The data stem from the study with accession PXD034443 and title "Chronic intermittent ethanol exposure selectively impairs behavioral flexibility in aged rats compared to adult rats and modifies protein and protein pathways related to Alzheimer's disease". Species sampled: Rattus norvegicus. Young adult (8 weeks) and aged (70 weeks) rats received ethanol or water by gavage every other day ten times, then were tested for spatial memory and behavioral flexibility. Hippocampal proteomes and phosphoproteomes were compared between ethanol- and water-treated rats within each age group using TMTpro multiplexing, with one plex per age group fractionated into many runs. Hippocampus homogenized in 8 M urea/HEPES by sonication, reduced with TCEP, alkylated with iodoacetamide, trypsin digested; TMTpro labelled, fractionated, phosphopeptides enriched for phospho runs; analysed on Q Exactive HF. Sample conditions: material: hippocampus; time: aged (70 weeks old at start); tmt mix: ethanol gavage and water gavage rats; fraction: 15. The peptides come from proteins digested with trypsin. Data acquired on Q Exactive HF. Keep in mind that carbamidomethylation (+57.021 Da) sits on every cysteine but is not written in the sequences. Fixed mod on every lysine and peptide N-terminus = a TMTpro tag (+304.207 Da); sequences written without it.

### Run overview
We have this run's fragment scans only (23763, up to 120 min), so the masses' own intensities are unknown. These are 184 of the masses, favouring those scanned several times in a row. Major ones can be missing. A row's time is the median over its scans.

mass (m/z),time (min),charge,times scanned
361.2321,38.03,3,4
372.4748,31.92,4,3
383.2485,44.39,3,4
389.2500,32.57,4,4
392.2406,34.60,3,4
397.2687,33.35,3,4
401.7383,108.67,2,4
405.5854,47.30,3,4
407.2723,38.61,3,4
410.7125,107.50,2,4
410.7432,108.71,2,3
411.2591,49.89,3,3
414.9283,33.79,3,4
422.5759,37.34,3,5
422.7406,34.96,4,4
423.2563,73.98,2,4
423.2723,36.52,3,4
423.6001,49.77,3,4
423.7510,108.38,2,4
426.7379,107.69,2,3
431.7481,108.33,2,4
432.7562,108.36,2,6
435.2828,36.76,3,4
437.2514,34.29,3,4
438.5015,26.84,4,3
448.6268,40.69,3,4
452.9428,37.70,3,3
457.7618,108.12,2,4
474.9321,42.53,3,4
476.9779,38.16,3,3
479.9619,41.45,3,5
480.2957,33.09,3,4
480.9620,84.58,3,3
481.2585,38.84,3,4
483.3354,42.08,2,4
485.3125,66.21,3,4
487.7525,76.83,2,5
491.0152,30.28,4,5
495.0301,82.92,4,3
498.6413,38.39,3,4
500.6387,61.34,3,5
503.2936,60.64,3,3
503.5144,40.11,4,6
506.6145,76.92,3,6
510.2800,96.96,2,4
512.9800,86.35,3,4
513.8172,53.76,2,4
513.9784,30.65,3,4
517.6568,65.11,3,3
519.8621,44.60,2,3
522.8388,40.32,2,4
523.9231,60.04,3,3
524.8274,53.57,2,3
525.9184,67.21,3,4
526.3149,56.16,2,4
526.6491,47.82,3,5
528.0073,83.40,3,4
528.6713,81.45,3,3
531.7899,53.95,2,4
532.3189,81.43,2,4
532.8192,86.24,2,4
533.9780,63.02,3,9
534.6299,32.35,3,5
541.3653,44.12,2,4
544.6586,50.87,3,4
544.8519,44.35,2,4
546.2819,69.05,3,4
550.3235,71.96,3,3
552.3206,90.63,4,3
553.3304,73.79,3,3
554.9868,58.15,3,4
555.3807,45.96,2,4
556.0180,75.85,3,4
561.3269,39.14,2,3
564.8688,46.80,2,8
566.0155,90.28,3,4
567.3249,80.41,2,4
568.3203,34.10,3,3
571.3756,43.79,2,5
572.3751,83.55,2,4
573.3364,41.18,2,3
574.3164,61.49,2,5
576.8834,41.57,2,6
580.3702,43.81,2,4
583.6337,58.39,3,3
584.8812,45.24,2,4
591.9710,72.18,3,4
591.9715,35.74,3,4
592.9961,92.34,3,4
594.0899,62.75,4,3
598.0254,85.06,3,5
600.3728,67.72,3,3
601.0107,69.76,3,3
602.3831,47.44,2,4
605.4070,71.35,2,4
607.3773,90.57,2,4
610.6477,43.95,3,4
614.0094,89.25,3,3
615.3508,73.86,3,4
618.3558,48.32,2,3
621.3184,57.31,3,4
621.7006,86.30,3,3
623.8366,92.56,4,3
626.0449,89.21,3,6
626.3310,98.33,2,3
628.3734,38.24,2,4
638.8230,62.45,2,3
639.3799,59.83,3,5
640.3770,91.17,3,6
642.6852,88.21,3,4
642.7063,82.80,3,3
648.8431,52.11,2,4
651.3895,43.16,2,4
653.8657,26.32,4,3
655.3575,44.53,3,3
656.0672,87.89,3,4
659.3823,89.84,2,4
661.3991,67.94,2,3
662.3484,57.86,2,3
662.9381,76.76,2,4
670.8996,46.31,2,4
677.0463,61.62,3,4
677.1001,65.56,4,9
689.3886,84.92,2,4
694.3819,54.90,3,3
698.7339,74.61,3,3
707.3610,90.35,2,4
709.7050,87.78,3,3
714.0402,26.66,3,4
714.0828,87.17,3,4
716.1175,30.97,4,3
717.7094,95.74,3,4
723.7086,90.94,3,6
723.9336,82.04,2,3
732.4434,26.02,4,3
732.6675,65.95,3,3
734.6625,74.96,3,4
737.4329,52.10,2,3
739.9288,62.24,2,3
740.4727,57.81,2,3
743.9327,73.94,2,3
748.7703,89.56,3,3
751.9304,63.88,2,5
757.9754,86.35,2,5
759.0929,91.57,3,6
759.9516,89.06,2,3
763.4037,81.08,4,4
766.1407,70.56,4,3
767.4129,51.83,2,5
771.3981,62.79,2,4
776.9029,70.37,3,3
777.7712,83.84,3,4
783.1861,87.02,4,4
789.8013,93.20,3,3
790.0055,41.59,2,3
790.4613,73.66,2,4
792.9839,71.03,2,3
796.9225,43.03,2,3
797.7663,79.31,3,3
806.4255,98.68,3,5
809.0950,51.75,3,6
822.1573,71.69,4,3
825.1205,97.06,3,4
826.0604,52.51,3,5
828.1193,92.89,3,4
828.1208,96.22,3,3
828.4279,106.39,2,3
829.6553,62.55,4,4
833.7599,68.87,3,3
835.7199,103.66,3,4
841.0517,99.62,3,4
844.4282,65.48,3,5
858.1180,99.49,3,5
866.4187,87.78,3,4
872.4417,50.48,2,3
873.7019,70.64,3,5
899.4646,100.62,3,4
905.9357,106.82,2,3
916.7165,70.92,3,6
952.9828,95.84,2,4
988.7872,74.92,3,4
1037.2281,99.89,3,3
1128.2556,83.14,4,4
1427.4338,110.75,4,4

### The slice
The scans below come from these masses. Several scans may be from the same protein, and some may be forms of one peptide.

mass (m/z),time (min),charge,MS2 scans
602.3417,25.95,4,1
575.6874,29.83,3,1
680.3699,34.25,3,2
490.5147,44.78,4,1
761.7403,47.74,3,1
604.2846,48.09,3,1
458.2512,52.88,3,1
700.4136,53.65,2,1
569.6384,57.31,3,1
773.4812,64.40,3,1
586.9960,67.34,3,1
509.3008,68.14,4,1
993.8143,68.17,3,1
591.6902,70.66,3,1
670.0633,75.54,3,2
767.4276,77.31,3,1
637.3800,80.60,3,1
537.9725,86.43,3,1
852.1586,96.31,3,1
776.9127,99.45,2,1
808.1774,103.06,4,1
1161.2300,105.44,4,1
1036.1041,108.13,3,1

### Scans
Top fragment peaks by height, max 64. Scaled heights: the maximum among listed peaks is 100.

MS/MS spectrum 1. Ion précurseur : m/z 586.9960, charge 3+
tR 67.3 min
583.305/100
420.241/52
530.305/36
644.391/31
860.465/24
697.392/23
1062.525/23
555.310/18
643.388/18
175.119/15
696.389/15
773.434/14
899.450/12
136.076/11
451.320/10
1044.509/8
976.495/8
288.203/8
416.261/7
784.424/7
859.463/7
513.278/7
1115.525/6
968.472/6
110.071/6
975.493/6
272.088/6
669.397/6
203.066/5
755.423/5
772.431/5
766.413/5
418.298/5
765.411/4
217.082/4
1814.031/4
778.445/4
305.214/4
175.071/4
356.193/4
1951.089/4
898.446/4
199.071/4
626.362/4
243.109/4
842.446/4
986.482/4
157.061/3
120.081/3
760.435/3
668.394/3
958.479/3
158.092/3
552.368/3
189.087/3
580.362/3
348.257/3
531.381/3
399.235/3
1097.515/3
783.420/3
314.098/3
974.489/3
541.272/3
Assigned peaks: y(1) = 451.320 | y(2) = 580.362 | b(1) = 418.298 | b(2) = 531.381 | b(4) = 778.445 | b(4)-H2O = 760.435 | whole tag = 305.214
Potential peptides: {"LLCSICQEK": 0.90}
Likely also present: DYLSDSELNQLR, charge 3, m/z 586.31; its peaks: y(1) = 175.119 | y(2) = 288.203 | y(3) = 416.261 | y(4) = 530.305 | b(2) = 583.305 | y(5) = 643.388 | b(3) = 696.389 | y(6) = 772.431 | b(4) = 783.420 | y(7) = 859.463 | b(5) = 898.446 | y(8) = 974.489

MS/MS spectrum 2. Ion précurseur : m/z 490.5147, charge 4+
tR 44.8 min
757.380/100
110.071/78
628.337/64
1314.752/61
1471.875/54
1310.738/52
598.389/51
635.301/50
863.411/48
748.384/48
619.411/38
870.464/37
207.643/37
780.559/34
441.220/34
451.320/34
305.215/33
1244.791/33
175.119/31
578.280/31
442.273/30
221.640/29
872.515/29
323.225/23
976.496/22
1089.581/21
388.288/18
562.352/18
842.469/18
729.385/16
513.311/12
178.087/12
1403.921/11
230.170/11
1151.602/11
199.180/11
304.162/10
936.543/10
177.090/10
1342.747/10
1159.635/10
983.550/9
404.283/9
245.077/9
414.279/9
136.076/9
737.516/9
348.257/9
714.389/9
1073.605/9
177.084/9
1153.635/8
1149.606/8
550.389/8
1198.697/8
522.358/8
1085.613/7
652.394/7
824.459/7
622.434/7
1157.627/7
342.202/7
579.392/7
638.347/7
Assigned peaks: y(1) = 175.119 | y(2) = 304.162 | y(3) = 441.220 | y(4) = 578.280 | y(5) = 635.301 | y(6) = 748.384 | y(7) = 863.411 | y(8) = 976.496 | y(9) = 1089.581 | b(1) = 442.273 | b(1)++ = 221.640 | b(2) = 513.311 | b(3) = 628.337 | b(4) = 757.380 | b(5) = 870.464 | b(6) = 983.550 | a(1) = 414.279 | a(4) = 729.385 | a(5) = 842.469 | int(DE) = 245.077 | int(LLD) = 342.202 | H immonium = 110.071 | whole tag = 305.215
Potential peptides: {"HADEILLDLGHHER": 0.99}

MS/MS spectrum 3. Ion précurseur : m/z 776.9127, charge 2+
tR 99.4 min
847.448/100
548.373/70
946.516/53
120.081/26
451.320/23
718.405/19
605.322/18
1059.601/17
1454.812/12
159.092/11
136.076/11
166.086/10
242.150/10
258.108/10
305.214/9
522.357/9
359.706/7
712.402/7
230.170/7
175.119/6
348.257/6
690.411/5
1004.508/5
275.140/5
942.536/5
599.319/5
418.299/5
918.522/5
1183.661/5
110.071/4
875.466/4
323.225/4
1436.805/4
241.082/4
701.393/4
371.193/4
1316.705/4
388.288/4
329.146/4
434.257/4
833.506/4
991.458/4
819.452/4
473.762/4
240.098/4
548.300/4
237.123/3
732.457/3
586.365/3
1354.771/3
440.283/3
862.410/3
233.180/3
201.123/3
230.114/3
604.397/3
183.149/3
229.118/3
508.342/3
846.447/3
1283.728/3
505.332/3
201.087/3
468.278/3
Assigned peaks: y(1) = 166.086 | y(2) = 237.123 | b(1) = 434.257 | b(2) = 548.300 | b(3) = 605.322 | b(4) = 718.405 | b(5) = 847.448 | b(6) = 946.516 | b(7) = 1059.601 | b(9) = 1316.705 | a(4) = 690.411 | a(5) = 819.452 | a(6) = 918.522 | int(EA) = 201.087 | int(EV-CO) = 201.123 | int(EV) = 229.118 | int(QE-CO) = 230.114 | int(QE-H2O) = 240.098 | int(LQ) = 242.150 | int(QE) = 258.108 | int(QEA) = 329.146 | int(LQE) = 371.193 | F immonium = 120.081 | whole tag = 305.214
Potential peptides: {"ENGLEVLQEAF": 0.99}

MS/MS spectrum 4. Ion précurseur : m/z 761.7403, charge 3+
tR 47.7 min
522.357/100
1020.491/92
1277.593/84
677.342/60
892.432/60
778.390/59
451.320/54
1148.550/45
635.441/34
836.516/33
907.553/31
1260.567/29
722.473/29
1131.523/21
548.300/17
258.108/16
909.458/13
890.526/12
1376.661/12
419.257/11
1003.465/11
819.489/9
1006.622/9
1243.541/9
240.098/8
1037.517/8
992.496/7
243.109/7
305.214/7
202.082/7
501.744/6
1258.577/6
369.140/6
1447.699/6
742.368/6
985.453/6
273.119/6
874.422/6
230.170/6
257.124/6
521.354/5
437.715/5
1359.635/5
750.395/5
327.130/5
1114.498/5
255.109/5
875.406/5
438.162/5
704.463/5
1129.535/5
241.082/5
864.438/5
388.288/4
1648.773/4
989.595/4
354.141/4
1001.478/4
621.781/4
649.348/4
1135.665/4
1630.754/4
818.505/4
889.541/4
Assigned peaks: y(1) = 451.320 | y(2) = 522.357 | y(3) = 635.441 | y(4) = 722.473 | y(5) = 836.516 | y(6) = 907.553 | y(7) = 1006.622 | y(8) = 1135.665 | b(1) = 419.257 | b(2) = 548.300 | b(3) = 677.342 | b(4) = 778.390 | b(5) = 892.432 | b(6) = 1020.491 | b(7) = 1148.550 | b(8) = 1277.593 | b(9) = 1376.661 | b(10) = 1447.699 | b(12) = 1648.773 | y(4)-H2O = 704.463 | y(5)-H2O = 818.505 | y(5)-NH3 = 819.489 | y(6)-H2O = 889.541 | y(6)-NH3 = 890.526 | y(7)-NH3 = 989.595 | b(5)-H2O = 874.422 | b(5)-NH3 = 875.406 | b(6)-NH3 = 1003.465 | b(7)-NH3 = 1131.523 | b(8)-NH3 = 1260.567 | b(9)-NH3 = 1359.635 | b(12)-H2O = 1630.754 | a(3) = 649.348 | a(4) = 750.395 | a(5) = 864.438 | a(6) = 992.496 | int(NS) = 202.082 | int(QE-H2O) = 240.098 | int(NQ) = 243.109 | int(ANS-H2O) = 255.109 | int(QQ) = 257.124 | int(QE) = 258.108 | int(ANS) = 273.119 | whole tag = 305.214
Potential peptides: {"NEETNQQEVANSLAK": 0.99}

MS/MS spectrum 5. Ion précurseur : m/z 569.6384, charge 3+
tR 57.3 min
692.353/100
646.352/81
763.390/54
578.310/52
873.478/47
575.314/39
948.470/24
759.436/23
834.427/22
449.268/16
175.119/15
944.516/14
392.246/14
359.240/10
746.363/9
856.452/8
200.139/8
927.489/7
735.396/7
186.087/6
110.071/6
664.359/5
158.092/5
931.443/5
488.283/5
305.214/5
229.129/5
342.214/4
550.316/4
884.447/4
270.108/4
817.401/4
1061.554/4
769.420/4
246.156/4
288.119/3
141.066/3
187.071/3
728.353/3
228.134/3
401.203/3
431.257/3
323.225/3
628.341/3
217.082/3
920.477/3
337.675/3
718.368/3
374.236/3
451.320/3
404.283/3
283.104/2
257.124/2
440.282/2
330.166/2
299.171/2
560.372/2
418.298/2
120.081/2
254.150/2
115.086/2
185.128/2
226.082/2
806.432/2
Assigned peaks: y(1) = 175.119 | y(2) = 246.156 | y(3) = 359.240 | y(4) = 488.283 | y(5) = 575.314 | y(6) = 646.352 | y(7) = 759.436 | y(8) = 873.478 | y(9) = 944.516 | b(1) = 392.246 | b(2) = 449.268 | b(3) = 578.310 | b(4) = 692.353 | b(5) = 763.390 | b(6) = 834.427 | b(7) = 948.470 | b(8) = 1061.554 | y(1)-NH3 = 158.092 | y(2)-NH3 = 229.129 | y(3)-NH3 = 342.214 | y(6)-H2O = 628.341 | y(8)-NH3 = 856.452 | y(9)-NH3 = 927.489 | b(2)-H2O = 431.257 | b(5)-NH3 = 746.363 | b(6)-NH3 = 817.401 | b(7)-NH3 = 931.443 | a(3) = 550.316 | a(4) = 664.359 | a(5) = 735.396 | a(6) = 806.432 | a(7) = 920.477 | int(IA) = 185.128 | int(NA) = 186.087 | int(GE) = 187.071 | int(NI-CO) = 200.139 | int(SE) = 217.082 | int(NI) = 228.134 | int(NAA) = 257.124 | int(ASE-H2O) = 270.108 | int(ASE) = 288.119 | int(ANI) = 299.171 | int(SEL) = 330.166 | int(IASE) = 401.203 | whole tag = 305.214
Potential peptides: {"SGENAANIASELAR": 0.99}

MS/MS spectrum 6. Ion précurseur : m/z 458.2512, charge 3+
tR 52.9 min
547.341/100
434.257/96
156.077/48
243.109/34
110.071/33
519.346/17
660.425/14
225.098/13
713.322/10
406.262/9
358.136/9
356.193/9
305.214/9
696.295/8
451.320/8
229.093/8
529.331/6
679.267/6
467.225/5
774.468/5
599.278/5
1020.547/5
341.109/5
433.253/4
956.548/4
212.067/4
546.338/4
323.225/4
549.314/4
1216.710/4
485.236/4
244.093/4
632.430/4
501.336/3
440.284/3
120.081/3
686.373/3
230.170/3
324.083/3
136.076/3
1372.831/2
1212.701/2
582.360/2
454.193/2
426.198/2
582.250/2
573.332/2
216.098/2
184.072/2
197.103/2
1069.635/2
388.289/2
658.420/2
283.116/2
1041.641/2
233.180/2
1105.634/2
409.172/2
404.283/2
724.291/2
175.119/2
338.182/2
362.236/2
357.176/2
Assigned peaks: y(1) = 156.077 | y(2) = 243.109 | y(3) = 356.193 | y(4) = 485.236 | y(5) = 599.278 | y(6) = 713.322 | b(1) = 434.257 | b(2) = 547.341 | b(3) = 660.425 | b(4) = 774.468 | y(2)-H2O = 225.098 | y(3)-H2O = 338.182 | y(4)-H2O = 467.225 | y(5)-NH3 = 582.250 | y(6)-NH3 = 696.295 | b(2)-H2O = 529.331 | a(1) = 406.262 | a(2) = 519.346 | a(3) = 632.430 | int(NE-CO) = 216.098 | int(NN) = 229.093 | int(NE) = 244.093 | int(NEL) = 357.176 | int(NNE) = 358.136 | H immonium = 110.071 | whole tag = 305.214
Potential peptides: {"ELINNELSH": 0.99}

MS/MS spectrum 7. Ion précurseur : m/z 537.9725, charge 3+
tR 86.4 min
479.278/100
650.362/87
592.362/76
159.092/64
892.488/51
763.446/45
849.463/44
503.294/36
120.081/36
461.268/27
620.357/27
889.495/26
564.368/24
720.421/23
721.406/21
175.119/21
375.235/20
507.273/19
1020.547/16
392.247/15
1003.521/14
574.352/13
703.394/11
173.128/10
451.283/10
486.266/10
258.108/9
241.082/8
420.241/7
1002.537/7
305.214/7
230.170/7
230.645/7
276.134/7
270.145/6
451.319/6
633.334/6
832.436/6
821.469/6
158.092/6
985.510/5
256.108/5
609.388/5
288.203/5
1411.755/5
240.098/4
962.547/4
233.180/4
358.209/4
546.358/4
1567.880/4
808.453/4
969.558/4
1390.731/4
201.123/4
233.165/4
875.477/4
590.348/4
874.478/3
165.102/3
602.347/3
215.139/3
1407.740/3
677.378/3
Assigned peaks: y(1) = 175.119 | y(2) = 288.203 | y(3) = 375.235 | y(4) = 503.294 | y(5) = 650.362 | y(6) = 763.446 | y(7) = 892.488 | y(8) = 1020.547 | b(1) = 392.247 | b(2) = 479.278 | b(3) = 592.362 | b(4) = 720.421 | b(5) = 849.463 | b(6) = 962.547 | y(1)-NH3 = 158.092 | y(3)-NH3 = 358.209 | y(4)-NH3 = 486.266 | y(5)-NH3 = 633.334 | y(7)-H2O = 874.478 | y(8)-H2O = 1002.537 | y(8)-NH3 = 1003.521 | b(2)-H2O = 461.268 | b(3)-H2O = 574.352 | b(4)-NH3 = 703.394 | b(5)-NH3 = 832.436 | a(2) = 451.283 | a(3) = 564.368 | a(5) = 821.469 | int(SI-CO) = 173.128 | int(SI) = 201.123 | int(QE-H2O) = 240.098 | int(QE) = 258.108 | int(FQ) = 276.134 | F immonium = 120.081 | whole tag = 305.214 | y(7)-H2O 13C = 875.477
Potential peptides: {"SSIQELFQSIR": 0.99}

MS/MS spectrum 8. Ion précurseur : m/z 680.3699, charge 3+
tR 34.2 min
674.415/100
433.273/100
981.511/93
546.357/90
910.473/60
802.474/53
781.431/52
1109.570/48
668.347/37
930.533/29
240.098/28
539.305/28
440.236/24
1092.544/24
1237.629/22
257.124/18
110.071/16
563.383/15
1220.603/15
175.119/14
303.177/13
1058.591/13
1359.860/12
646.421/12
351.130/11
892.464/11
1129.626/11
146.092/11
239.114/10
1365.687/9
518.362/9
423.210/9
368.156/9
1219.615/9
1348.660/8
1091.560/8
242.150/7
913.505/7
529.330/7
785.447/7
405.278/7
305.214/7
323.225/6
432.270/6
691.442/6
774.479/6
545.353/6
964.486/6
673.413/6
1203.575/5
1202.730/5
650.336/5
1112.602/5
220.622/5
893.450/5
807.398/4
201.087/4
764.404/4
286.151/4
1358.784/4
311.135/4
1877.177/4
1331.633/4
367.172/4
Assigned peaks: y(1) = 175.119 | y(2) = 303.177 | y(3) = 440.236 | y(3)++ = 220.622 | y(4) = 539.305 | y(5) = 668.347 | y(6) = 781.431 | y(7) = 910.473 | y(8) = 981.511 | y(9) = 1109.570 | y(10) = 1237.629 | y(11) = 1365.687 | b(1) = 433.273 | b(2) = 546.357 | b(3) = 674.415 | b(4) = 802.474 | b(5) = 930.533 | b(6) = 1058.591 | b(7) = 1129.626 | y(2)-NH3 = 286.151 | y(3)-NH3 = 423.210 | y(5)-H2O = 650.336 | y(6)-NH3 = 764.404 | y(7)-H2O = 892.464 | y(7)-NH3 = 893.450 | y(8)-NH3 = 964.486 | y(9)-H2O = 1091.560 | y(9)-NH3 = 1092.544 | y(10)-H2O = 1219.615 | y(10)-NH3 = 1220.603 | y(11)-NH3 = 1348.660 | b(2)-NH3 = 529.330 | b(4)-NH3 = 785.447 | b(5)-NH3 = 913.505 | b(7)-NH3 = 1112.602 | a(1) = 405.278 | a(2) = 518.362 | a(3) = 646.421 | a(4) = 774.479 | int(AE) = 201.087 | int(LQ) = 242.150 | int(QQ) = 257.124 | H immonium = 110.071 | whole tag = 305.214
Potential peptides: {"QLQQQQAELEVHQR": 0.99}

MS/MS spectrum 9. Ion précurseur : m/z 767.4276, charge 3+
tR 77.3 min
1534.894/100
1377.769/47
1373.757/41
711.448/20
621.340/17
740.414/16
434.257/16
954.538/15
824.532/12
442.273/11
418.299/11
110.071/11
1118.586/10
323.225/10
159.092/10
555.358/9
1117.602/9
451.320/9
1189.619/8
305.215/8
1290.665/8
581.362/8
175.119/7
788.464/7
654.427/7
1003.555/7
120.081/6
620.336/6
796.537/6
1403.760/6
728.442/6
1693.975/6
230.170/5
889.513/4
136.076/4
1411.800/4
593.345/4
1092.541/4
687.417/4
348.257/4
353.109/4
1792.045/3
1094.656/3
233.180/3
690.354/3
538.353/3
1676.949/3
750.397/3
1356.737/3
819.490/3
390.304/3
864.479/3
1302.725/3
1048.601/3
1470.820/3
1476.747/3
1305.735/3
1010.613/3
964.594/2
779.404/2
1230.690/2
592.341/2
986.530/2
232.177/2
Assigned peaks: y(1) = 175.119 | y(6) = 687.417 | y(7) = 788.464 | y(8) = 889.513 | y(9) = 1003.555 | y(10) = 1118.586 | y(11) = 1189.619 | y(12) = 1290.665 | y(13) = 1476.747 | y(17)+++ = 620.336 | b(1) = 442.273 | b(2) = 555.358 | b(3) = 654.427 | b(4) = 711.448 | b(5) = 824.532 | b(6) = 1010.613 | y(9)-NH3 = 986.530 | a(5) = 796.537 | H immonium = 110.071 | W immonium = 159.092 | whole tag = 305.215
Potential peptides: {"HLVGLWTADNTTATNLLR": 0.99}

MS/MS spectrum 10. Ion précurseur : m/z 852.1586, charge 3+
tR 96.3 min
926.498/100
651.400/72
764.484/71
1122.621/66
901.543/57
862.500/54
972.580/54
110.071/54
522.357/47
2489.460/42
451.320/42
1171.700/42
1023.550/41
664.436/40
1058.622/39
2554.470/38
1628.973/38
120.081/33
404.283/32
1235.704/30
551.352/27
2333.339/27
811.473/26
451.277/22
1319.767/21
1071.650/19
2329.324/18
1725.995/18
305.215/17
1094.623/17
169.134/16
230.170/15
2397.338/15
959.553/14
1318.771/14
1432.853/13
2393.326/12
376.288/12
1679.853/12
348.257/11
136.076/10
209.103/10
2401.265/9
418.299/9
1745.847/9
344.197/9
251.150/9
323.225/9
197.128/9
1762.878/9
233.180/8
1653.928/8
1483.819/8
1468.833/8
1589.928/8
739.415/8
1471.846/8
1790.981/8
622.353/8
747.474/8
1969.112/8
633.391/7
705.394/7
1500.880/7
Assigned peaks: y(1) = 451.320 | y(2) = 522.357 | y(3) = 651.400 | y(4) = 764.484 | y(5) = 901.543 | y(5)++ = 451.277 | y(6) = 972.580 | y(7) = 1071.650 | y(9) = 1319.767 | y(10) = 1432.853 | y(12) = 1628.973 | b(1) = 404.283 | b(2) = 551.352 | b(3) = 664.436 | b(4) = 811.473 | b(5) = 926.498 | b(6) = 1023.550 | b(7) = 1122.621 | b(8) = 1235.704 | b(10) = 1483.819 | b(12) = 1653.928 | b(13) = 1790.981 | y(3)-H2O = 633.391 | y(13)-H2O = 1725.995 | b(4)-CH4SO = 747.474 | b(5)-CH4SO = 862.500 | b(6)-CH4SO = 959.553 | b(7)-CH4SO = 1058.622 | b(8)-CH4SO = 1171.700 | b(9)-CH4SO = 1318.771 | b(12)-CH4SO = 1589.928 | b(15)-CH4SO = 1969.112 | a(1) = 376.288 | a(7) = 1094.623 | precursor = 2554.470 | int(PV-CO) = 169.134 | int(PV) = 197.128 | int(AH) = 209.103 | int(HL) = 251.150 | H immonium = 110.071 | F immonium = 120.081 | whole tag = 305.215
Potential peptides: {"VFLM[Oxidation]DPVIFTVAHLEAK": 0.99}

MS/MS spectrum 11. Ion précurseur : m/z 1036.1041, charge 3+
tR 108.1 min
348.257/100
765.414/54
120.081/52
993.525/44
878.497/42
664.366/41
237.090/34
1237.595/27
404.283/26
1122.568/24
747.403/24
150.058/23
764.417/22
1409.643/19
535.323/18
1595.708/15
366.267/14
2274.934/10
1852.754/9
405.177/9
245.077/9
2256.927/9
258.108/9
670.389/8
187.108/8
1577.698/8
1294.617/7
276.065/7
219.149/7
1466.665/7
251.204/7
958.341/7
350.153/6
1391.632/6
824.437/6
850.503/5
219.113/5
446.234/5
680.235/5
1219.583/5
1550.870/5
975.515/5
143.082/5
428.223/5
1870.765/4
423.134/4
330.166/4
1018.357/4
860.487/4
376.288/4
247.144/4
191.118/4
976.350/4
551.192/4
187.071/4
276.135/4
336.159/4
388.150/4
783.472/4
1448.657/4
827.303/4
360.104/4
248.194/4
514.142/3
Assigned peaks: y(1) = 150.058 | y(2) = 237.090 | y(3) = 336.159 | b(1) = 404.283 | b(2) = 535.323 | b(3) = 664.366 | b(4) = 765.414 | b(5) = 878.497 | b(6) = 993.525 | b(7) = 1122.568 | b(8) = 1237.595 | b(9) = 1294.617 | b(10) = 1409.643 | b(11) = 1466.665 | b(12) = 1595.708 | b(14) = 1870.765 | b(17) = 2274.934 | b(4)-H2O = 747.403 | b(5)-H2O = 860.487 | b(6)-H2O = 975.515 | b(8)-H2O = 1219.583 | b(10)-H2O = 1391.632 | b(11)-H2O = 1448.657 | b(12)-H2O = 1577.698 | b(14)-H2O = 1852.754 | b(17)-H2O = 2256.927 | a(1) = 376.288 | a(5) = 850.503 | int(GE) = 187.071 | int(VS) = 187.108 | int(AF-CO) = 191.118 | int(AF) = 219.113 | int(FV-CO) = 219.149 | int(DE) = 245.077 | int(FV) = 247.144 | int(QE) = 258.108 | int(CD) = 276.065 | int(FQ) = 276.135 | int(TLD) = 330.166 | int(FMA) = 350.153 | int(DED) = 360.104 | int(FQE) = 405.177 | int(CDF) = 423.134 | int(CDFQ) = 551.192 | F immonium = 120.081
Potential peptides: {"VMETLDEDGDGECDFQEFMAFVSM": 0.99}

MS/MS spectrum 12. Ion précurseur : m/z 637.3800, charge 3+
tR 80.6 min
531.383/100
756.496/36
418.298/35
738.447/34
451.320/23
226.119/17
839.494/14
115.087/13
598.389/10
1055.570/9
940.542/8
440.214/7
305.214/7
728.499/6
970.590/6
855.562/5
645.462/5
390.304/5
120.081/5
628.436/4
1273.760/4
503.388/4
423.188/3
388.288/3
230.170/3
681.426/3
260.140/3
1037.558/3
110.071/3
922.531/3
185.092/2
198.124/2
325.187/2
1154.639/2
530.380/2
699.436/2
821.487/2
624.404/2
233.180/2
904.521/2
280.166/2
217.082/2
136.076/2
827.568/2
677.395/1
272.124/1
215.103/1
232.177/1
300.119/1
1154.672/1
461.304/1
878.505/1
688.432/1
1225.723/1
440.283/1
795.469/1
Assigned peaks: y(1) = 451.320 | y(2) = 598.389 | y(3) = 681.426 | y(4) = 738.447 | y(5) = 839.494 | y(6) = 940.542 | y(7) = 1055.570 | y(8) = 1154.639 | b(1) = 418.298 | b(2) = 531.383 | b(3) = 628.436 | b(4) = 756.496 | b(5) = 855.562 | b(6) = 970.590 | y(5)-H2O = 821.487 | y(6)-H2O = 922.531 | y(7)-H2O = 1037.558 | b(8)-H2O = 1154.672 | a(1) = 390.304 | a(2) = 503.388 | a(4) = 728.499 | a(5) = 827.568 | int(PQ-CO) = 198.124 | int(VD) = 215.103 | int(DT) = 217.082 | int(PQ) = 226.119 | int(PQV) = 325.187 | int(PQVD) = 440.214 | F immonium = 120.081 | whole tag = 305.214
Potential peptides: {"LLPQVDTTGT[Dehydrated]FK": 0.70, "LLPQVDTT[Dehydrated]GTFK": 0.15}
Positional isomers that this scan does not fully resolve.

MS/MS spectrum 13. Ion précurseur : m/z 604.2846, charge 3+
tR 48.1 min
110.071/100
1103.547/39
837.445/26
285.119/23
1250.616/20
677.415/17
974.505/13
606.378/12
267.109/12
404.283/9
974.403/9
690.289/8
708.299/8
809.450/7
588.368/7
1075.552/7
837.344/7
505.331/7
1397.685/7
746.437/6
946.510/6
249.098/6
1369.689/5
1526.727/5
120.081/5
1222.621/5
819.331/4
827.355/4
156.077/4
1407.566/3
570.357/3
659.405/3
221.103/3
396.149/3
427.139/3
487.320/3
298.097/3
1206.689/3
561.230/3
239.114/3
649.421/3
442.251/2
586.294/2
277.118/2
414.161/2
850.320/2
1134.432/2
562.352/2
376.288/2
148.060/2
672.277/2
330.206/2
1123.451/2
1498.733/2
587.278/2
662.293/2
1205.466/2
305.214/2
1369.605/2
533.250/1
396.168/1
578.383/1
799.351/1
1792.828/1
Assigned peaks: y(1) = 148.060 | y(2) = 285.119 | y(3) = 414.161 | y(4) = 561.230 | y(5) = 708.299 | y(6) = 837.344 | y(7) = 974.403 | y(8) = 1134.432 | y(9) = 1205.466 | y(11) = 1407.566 | b(1) = 404.283 | b(2) = 505.331 | b(3) = 606.378 | b(4) = 677.415 | b(5) = 837.445 | b(6) = 974.505 | b(7) = 1103.547 | b(8) = 1250.616 | b(9) = 1397.685 | b(10) = 1526.727 | y(2)-H2O = 267.109 | y(3)-H2O = 396.149 | y(5)-H2O = 690.289 | y(6)-H2O = 819.331 | b(2)-H2O = 487.320 | b(3)-H2O = 588.368 | b(4)-H2O = 659.405 | a(1) = 376.288 | a(3) = 578.383 | a(4) = 649.421 | a(5) = 809.450 | a(6) = 946.510 | a(7) = 1075.552 | a(8) = 1222.621 | a(9) = 1369.689 | a(10) = 1498.733 | int(EF) = 277.118 | int(CH) = 298.097 | int(CHE) = 427.139 | H immonium = 110.071 | F immonium = 120.081 | whole tag = 305.214
Potential peptides: {"VTTACHEFFEHE": 0.99}

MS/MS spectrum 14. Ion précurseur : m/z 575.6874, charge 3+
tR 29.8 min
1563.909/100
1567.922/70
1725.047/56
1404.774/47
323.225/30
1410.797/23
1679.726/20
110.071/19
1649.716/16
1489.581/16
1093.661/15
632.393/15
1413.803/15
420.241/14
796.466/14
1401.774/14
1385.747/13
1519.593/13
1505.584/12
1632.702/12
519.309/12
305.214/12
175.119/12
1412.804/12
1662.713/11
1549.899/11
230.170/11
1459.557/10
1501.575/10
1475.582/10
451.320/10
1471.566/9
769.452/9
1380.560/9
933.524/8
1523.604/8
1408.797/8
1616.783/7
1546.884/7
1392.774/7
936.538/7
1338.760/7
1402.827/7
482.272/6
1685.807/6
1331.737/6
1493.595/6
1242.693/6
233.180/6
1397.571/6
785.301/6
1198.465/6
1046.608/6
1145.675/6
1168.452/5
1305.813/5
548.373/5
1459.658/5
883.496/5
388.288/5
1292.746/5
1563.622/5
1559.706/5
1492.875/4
Assigned peaks: y(1) = 451.320 | y(2) = 548.373 | y(7) = 1093.661 | y(9) = 1305.813 | b(1) = 420.241 | b(2) = 519.309 | b(3) = 632.393 | precursor = 1725.047 | whole tag = 305.214
Potential peptides: {"DVLMISLTPK": 0.90}

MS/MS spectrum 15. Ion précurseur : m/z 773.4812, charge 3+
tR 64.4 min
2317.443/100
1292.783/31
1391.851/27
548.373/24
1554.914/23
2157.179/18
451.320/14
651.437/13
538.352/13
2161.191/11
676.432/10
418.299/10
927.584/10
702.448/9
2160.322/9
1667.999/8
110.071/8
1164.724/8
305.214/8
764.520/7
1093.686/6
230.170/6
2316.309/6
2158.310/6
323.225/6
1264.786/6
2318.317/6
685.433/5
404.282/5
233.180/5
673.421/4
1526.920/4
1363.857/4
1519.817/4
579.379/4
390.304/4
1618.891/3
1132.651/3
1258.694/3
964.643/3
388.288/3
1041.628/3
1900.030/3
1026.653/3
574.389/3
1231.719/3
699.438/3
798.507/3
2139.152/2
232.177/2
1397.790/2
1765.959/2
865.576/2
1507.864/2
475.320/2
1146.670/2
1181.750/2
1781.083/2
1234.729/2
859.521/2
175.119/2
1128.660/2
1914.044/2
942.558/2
Assigned peaks: y(1) = 451.320 | y(2) = 538.352 | y(3) = 651.437 | y(4) = 764.520 | y(5) = 927.584 | y(6) = 1026.653 | b(2) = 865.576 | b(3) = 964.643 | b(4) = 1093.686 | b(5) = 1164.724 | b(6) = 1292.783 | b(7) = 1391.851 | b(8) = 1554.914 | b(9) = 1667.999 | b(10) = 1781.083 | a(6) = 1264.786 | a(7) = 1363.857 | a(8) = 1526.920 | whole tag = 305.214
Potential peptides: {"QKVEAQVYILSK": 0.99}

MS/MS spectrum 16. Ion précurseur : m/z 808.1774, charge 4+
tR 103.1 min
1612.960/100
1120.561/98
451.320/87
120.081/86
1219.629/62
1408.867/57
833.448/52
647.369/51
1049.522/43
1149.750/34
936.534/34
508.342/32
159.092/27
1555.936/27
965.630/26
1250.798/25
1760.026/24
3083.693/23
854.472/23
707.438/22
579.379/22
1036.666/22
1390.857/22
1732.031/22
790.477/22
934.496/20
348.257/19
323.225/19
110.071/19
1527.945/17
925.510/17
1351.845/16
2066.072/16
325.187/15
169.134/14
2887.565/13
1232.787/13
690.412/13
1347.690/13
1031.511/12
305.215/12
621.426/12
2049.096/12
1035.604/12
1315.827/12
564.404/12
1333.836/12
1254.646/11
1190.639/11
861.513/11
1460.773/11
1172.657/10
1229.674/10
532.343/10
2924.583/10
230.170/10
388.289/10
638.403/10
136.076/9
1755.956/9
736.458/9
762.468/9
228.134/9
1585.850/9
Assigned peaks: y(1) = 451.320 | y(2) = 579.379 | y(3) = 707.438 | y(4) = 854.472 | y(5) = 925.510 | y(8) = 1254.646 | b(2) = 532.343 | b(3) = 647.369 | b(4) = 833.448 | b(5) = 934.496 | b(6) = 1049.522 | b(7) = 1120.561 | b(8) = 1219.629 | b(9) = 1347.690 | b(10) = 1460.773 | y(3)-NH3 = 690.412 | y(4)-CH4SO = 790.477 | y(5)-CH4SO = 861.513 | y(8)-CH4SO = 1190.639 | b(6)-H2O = 1031.511 | W immonium = 159.092 | whole tag = 305.215
Potential peptides: {"NLDWTDAVQLTALVMSNQAM[Oxidation]QQK": 0.99}

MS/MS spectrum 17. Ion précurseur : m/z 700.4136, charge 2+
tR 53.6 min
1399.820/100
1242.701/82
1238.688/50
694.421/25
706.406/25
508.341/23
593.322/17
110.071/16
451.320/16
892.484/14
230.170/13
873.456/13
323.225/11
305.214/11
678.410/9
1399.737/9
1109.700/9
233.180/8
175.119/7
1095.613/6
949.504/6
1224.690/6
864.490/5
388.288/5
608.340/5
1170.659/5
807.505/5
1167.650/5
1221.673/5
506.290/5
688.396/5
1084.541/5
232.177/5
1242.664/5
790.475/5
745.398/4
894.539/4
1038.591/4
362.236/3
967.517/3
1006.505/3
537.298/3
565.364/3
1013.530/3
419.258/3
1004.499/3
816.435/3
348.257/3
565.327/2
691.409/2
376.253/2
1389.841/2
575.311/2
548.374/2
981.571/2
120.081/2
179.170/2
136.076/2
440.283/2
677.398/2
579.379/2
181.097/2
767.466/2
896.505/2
Assigned peaks: y(1) = 451.320 | y(2) = 508.341 | y(3) = 694.421 | y(4) = 807.505 | y(5) = 894.539 | y(6) = 981.571 | y(7) = 1038.591 | b(1) = 362.236 | b(2) = 419.258 | b(3) = 506.290 | b(4) = 593.322 | b(5) = 706.406 | b(6) = 892.484 | b(7) = 949.504 | y(3)-NH3 = 677.398 | y(4)-NH3 = 790.475 | b(4)-H2O = 575.311 | b(5)-H2O = 688.396 | a(4) = 565.327 | a(5) = 678.410 | a(6) = 864.490 | precursor-H2O++ = 691.409 | precursor = 1399.820 | whole tag = 305.214
Potential peptides: {"GGSSIWGK": 0.99}

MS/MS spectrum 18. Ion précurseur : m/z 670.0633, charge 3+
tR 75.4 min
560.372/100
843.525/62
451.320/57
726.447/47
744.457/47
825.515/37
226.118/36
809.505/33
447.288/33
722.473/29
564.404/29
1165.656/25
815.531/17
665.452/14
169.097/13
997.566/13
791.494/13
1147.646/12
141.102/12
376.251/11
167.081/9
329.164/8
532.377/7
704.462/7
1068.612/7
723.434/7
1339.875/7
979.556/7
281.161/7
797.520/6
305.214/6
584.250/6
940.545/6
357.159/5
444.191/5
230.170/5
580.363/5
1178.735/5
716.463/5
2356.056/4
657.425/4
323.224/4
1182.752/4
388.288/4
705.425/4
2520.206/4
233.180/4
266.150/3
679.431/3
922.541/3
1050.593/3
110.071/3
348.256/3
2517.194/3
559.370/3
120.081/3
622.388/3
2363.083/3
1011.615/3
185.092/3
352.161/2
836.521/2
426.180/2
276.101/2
Assigned peaks: y(1) = 451.320 | y(2) = 564.404 | y(3) = 665.452 | y(4) = 722.473 | y(5) = 809.505 | y(6) = 940.545 | y(7) = 997.566 | y(8) = 1068.612 | y(9) = 1165.656 | b(1) = 376.251 | b(2) = 447.288 | b(3) = 560.372 | b(4) = 657.425 | b(5) = 744.457 | b(6) = 843.525 | b(8) = 1011.615 | y(4)-H2O = 704.462 | y(5)-H2O = 791.494 | y(6)-H2O = 922.541 | y(7)-H2O = 979.556 | y(8)-H2O = 1050.593 | y(9)-H2O = 1147.646 | b(5)-H2O = 726.447 | b(6)-H2O = 825.515 | a(1) = 348.256 | a(3) = 532.377 | a(5) = 716.463 | a(6) = 815.531 | int(PA-CO) = 141.102 | int(PS-H2O) = 167.081 | int(PA) = 169.097 | int(PS) = 185.092 | int(PAG) = 226.118 | int(GMS) = 276.101 | int(PAGM) = 357.159 | int(PAGMS) = 444.191 | whole tag = 305.214
Potential peptides: {"AALPSVPAGMSGTLK": 0.99}

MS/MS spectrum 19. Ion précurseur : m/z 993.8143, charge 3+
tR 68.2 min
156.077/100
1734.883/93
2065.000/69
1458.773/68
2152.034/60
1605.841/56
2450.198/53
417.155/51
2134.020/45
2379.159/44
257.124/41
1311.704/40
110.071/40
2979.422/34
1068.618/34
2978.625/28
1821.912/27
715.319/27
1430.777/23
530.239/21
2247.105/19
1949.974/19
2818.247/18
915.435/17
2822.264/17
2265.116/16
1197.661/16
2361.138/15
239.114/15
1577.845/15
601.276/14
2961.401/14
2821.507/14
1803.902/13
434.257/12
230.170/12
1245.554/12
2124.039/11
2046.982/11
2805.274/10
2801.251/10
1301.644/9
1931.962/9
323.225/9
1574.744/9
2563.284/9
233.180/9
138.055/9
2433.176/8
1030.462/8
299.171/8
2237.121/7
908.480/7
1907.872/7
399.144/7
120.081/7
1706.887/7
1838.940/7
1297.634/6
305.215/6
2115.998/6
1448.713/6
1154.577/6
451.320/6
Assigned peaks: y(1) = 156.077 | y(2) = 257.124 | y(3) = 417.155 | y(4) = 530.239 | y(5) = 601.276 | y(6) = 715.319 | y(8) = 915.435 | y(9) = 1030.462 | y(11) = 1245.554 | b(1) = 434.257 | b(4) = 1068.618 | b(5) = 1197.661 | b(6) = 1311.704 | b(7) = 1458.773 | b(8) = 1605.841 | b(9) = 1734.883 | b(10) = 1821.912 | b(11) = 1949.974 | b(12) = 2065.000 | b(13) = 2152.034 | b(14) = 2265.116 | b(15) = 2379.159 | b(16) = 2450.198 | b(17) = 2563.284 | y(2)-H2O = 239.114 | y(3)-H2O = 399.144 | b(10)-H2O = 1803.902 | b(11)-H2O = 1931.962 | b(12)-H2O = 2046.982 | b(13)-H2O = 2134.020 | b(14)-H2O = 2247.105 | b(15)-H2O = 2361.138 | b(16)-NH3 = 2433.176 | a(7) = 1430.777 | a(8) = 1577.845 | a(9) = 1706.887 | a(13) = 2124.039 | a(14) = 2237.121 | precursor = 2979.422 | int(INA) = 299.171 | H immonium = 110.071 | F immonium = 120.081 | whole tag = 305.215
Potential peptides: {"ESKDENFFESQDSINALCTH": 0.99}

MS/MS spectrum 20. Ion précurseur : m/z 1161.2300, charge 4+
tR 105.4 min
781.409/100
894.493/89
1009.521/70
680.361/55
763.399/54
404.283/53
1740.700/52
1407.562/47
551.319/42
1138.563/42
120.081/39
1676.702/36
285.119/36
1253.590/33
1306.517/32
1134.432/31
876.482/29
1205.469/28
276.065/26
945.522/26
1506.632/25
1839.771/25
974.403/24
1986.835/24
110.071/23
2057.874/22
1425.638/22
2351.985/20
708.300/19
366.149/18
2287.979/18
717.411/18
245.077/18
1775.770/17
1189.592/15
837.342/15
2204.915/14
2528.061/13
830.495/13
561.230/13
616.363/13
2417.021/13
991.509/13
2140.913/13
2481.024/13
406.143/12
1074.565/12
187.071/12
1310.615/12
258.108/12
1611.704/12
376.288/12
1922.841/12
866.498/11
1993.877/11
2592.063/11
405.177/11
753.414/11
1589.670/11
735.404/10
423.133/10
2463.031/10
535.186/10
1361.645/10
Compared with scan 13, this peptide measures about 2831.06 Da heavier. The peaks in common include that scan's y(2), y(4), y(5), y(6), y(7), y(8), y(9) and y(11).
Assigned peaks: y(2) = 285.119 | y(4) = 561.230 | y(5) = 708.300 | y(6) = 837.342 | y(7) = 974.403 | y(8) = 1134.432 | y(9) = 1205.469 | y(10) = 1306.517 | y(11) = 1407.562 | y(12) = 1506.632 | y(18) = 2204.915 | y(19) = 2351.985 | y(20) = 2481.024 | b(1) = 404.283 | b(2) = 551.319 | b(3) = 680.361 | b(4) = 781.409 | b(5) = 894.493 | b(6) = 1009.521 | b(7) = 1138.563 | b(8) = 1253.590 | b(9) = 1310.615 | b(10) = 1425.638 | b(12) = 1611.704 | y(20)-H2O = 2463.031 | y(21)-NH3 = 2592.063 | b(3)-CH4SO = 616.363 | b(4)-CH4SO = 717.411 | b(4)-H2O = 763.399 | b(5)-CH4SO = 830.495 | b(5)-H2O = 876.482 | b(6)-CH4SO = 945.522 | b(6)-H2O = 991.509 | b(7)-CH4SO = 1074.565 | b(8)-CH4SO = 1189.592 | b(10)-CH4SO = 1361.645 | a(1) = 376.288 | a(4) = 753.414 | a(5) = 866.498 | int(GE) = 187.071 | int(DE) = 245.077 | int(QE) = 258.108 | int(CD) = 276.065 | int(FQE) = 405.177 | int(CDF) = 423.133 | H immonium = 110.071 | F immonium = 120.081
Potential peptides: {"VM[Oxidation]ETLDEDGDGECDFQEFMAFVSM[Dioxidation]VTTACHEFFEHE": 0.50, "VM[Oxidation]ETLDEDGDGECDFQEFM[Dioxidation]AFVSMVTTACHEFFEHE": 0.30}
Positional isomers that this scan does not fully resolve.

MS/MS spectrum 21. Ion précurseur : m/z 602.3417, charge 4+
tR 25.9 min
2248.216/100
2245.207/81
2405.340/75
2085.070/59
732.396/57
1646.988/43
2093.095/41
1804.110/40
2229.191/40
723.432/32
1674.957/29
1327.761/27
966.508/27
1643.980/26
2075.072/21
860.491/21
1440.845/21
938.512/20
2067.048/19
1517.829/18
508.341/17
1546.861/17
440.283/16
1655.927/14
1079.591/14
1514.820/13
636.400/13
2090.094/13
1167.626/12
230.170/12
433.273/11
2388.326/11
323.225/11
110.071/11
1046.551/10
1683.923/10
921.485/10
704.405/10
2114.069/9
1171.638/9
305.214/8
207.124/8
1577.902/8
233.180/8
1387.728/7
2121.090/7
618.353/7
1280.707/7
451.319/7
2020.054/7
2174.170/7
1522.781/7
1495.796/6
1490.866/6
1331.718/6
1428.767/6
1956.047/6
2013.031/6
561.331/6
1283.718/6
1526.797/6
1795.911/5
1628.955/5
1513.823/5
Assigned peaks: no ion series assigned
Potential peptides: unassigned

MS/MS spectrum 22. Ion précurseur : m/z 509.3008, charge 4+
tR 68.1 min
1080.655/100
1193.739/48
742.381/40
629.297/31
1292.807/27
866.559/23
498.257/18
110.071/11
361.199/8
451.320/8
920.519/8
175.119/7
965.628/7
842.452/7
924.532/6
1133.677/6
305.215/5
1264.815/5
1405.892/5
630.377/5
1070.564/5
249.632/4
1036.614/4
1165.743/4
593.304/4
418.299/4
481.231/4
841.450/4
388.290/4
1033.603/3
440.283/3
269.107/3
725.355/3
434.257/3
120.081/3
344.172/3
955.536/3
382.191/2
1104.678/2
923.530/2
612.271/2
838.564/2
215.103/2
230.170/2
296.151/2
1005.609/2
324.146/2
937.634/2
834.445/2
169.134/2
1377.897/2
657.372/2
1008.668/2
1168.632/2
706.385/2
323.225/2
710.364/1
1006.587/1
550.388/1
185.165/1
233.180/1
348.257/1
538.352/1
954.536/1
Assigned peaks: y(1) = 175.119 | y(2) = 361.199 | y(3) = 498.257 | y(3)++ = 249.632 | y(4) = 629.297 | y(5) = 742.381 | y(6) = 841.450 | y(7) = 954.536 | y(9) = 1168.632 | b(1) = 434.257 | b(2) = 866.559 | b(3) = 965.628 | b(4) = 1080.655 | b(5) = 1193.739 | b(6) = 1292.807 | b(7) = 1405.892 | y(2)-NH3 = 344.172 | y(3)-NH3 = 481.231 | y(4)-NH3 = 612.271 | y(5)-NH3 = 725.355 | a(2) = 838.564 | a(3) = 937.634 | a(5) = 1165.743 | a(6) = 1264.815 | a(7) = 1377.897 | int(VD) = 215.103 | int(MH) = 269.107 | int(HW-CO) = 296.151 | int(HW) = 324.146 | int(LMH) = 382.191 | H immonium = 110.071 | whole tag = 305.215
Potential peptides: {"EKVDLVLMHWR": 0.99}

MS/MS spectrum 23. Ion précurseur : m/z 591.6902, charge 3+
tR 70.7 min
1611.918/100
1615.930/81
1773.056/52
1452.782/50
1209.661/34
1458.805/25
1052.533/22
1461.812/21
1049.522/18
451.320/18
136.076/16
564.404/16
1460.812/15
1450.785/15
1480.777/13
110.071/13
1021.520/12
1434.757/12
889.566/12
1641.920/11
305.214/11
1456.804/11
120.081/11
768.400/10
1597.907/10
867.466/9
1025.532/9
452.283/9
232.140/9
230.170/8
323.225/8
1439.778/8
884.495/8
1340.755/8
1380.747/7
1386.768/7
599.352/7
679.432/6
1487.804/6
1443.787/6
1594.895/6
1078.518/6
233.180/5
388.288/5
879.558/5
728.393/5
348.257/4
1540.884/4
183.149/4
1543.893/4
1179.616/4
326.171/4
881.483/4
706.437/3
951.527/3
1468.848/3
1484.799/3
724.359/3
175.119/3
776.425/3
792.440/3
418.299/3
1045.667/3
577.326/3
Assigned peaks: y(1) = 451.320 | y(2) = 564.404 | y(3) = 679.432 | y(5) = 889.566 | y(6) = 1045.667 | b(1) = 452.283 | b(2) = 599.352 | b(3) = 728.393 | b(4) = 884.495 | b(7) = 1209.661 | b(4)-NH3 = 867.466 | precursor = 1773.056 | F immonium = 120.081 | whole tag = 305.214
Potential peptides: {"FFERPLDLK": 0.99}

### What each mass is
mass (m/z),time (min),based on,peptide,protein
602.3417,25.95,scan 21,unknown,-
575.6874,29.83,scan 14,DVLMISLTPK,-
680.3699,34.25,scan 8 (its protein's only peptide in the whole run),QLQQQQAELEVHQR,Arnt2 (rests on one peptide)
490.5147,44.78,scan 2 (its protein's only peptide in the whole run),HADEILLDLGHHER,Fut8 (rests on one peptide)
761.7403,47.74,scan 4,NEETNQQEVANSLAK,Dnajc13
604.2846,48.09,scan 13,VTTACHEFFEHE,S100b
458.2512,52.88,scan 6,ELINNELSH,S100b
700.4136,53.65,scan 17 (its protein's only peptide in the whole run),GGSSIWGK,Ppil3 (rests on one peptide)
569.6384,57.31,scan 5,SGENAANIASELAR,Adgrl1
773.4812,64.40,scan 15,QKVEAQVYILSK,Tufm
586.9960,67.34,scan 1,LLCSICQEK,C1h19orf12
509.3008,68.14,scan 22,EKVDLVLMHWR,Dnajc13
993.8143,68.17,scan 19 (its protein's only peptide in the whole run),ESKDENFFESQDSINALCTH,Armt1 (rests on one peptide)
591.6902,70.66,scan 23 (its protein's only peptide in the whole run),FFERPLDLK,Tbc1d8b (rests on one peptide)
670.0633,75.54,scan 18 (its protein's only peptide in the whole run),AALPSVPAGMSGTLK,Btbd8 (rests on one peptide)
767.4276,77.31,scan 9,HLVGLWTADNTTATNLLR,Dnajc13
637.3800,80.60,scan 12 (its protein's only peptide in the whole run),LLPQVDTTGT[Dehydrated]FK (site uncertain),Slc27a1 (rests on one peptide)
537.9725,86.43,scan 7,SSIQELFQSIR,Dock3
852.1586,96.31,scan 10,VFLM[Oxidation]DPVIFTVAHLEAK,Adgrl1
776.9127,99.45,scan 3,ENGLEVLQEAF,Dnajc13
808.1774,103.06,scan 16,NLDWTDAVQLTALVMSNQAM[Oxidation]QQK,C1h19orf12
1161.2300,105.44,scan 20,VM[Oxidation]ETLDEDGDGECDFQEFMAFVSM[Dioxidation]VTTACHEFFEHE (site uncertain),S100b
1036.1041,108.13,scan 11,VMETLDEDGDGECDFQEFMAFVSM,S100b

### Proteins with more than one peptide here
- Scans 1 and 16: 2 peptides of Similar to human chromosome 19 open reading frame 12 (C1h19orf12, D3ZWS2). These scans cover residues 15-23 and 102-124 of its 145 residues.
- Scans 3, 4, 9 and 22: 4 peptides of DnaJ heat shock protein family (Hsp40) member C13 (Dnajc13, A0A8I6AFJ7). These scans cover residues 636-653, 717-727, 1451-1461 and 1574-1588 of its 2251 residues.
- Scans 5 and 10: 2 peptides of Adhesion G protein-coupled receptor L1 (Adgrl1, O88917). These scans cover residues 546-559 and 778-794 of its 1515 residues.
- Scans 6, 11, 13 and 20: 4 peptides of Protein S100-B (S100b, P04631). These scans cover residues 35-43 and 57-92 of its 92 residues.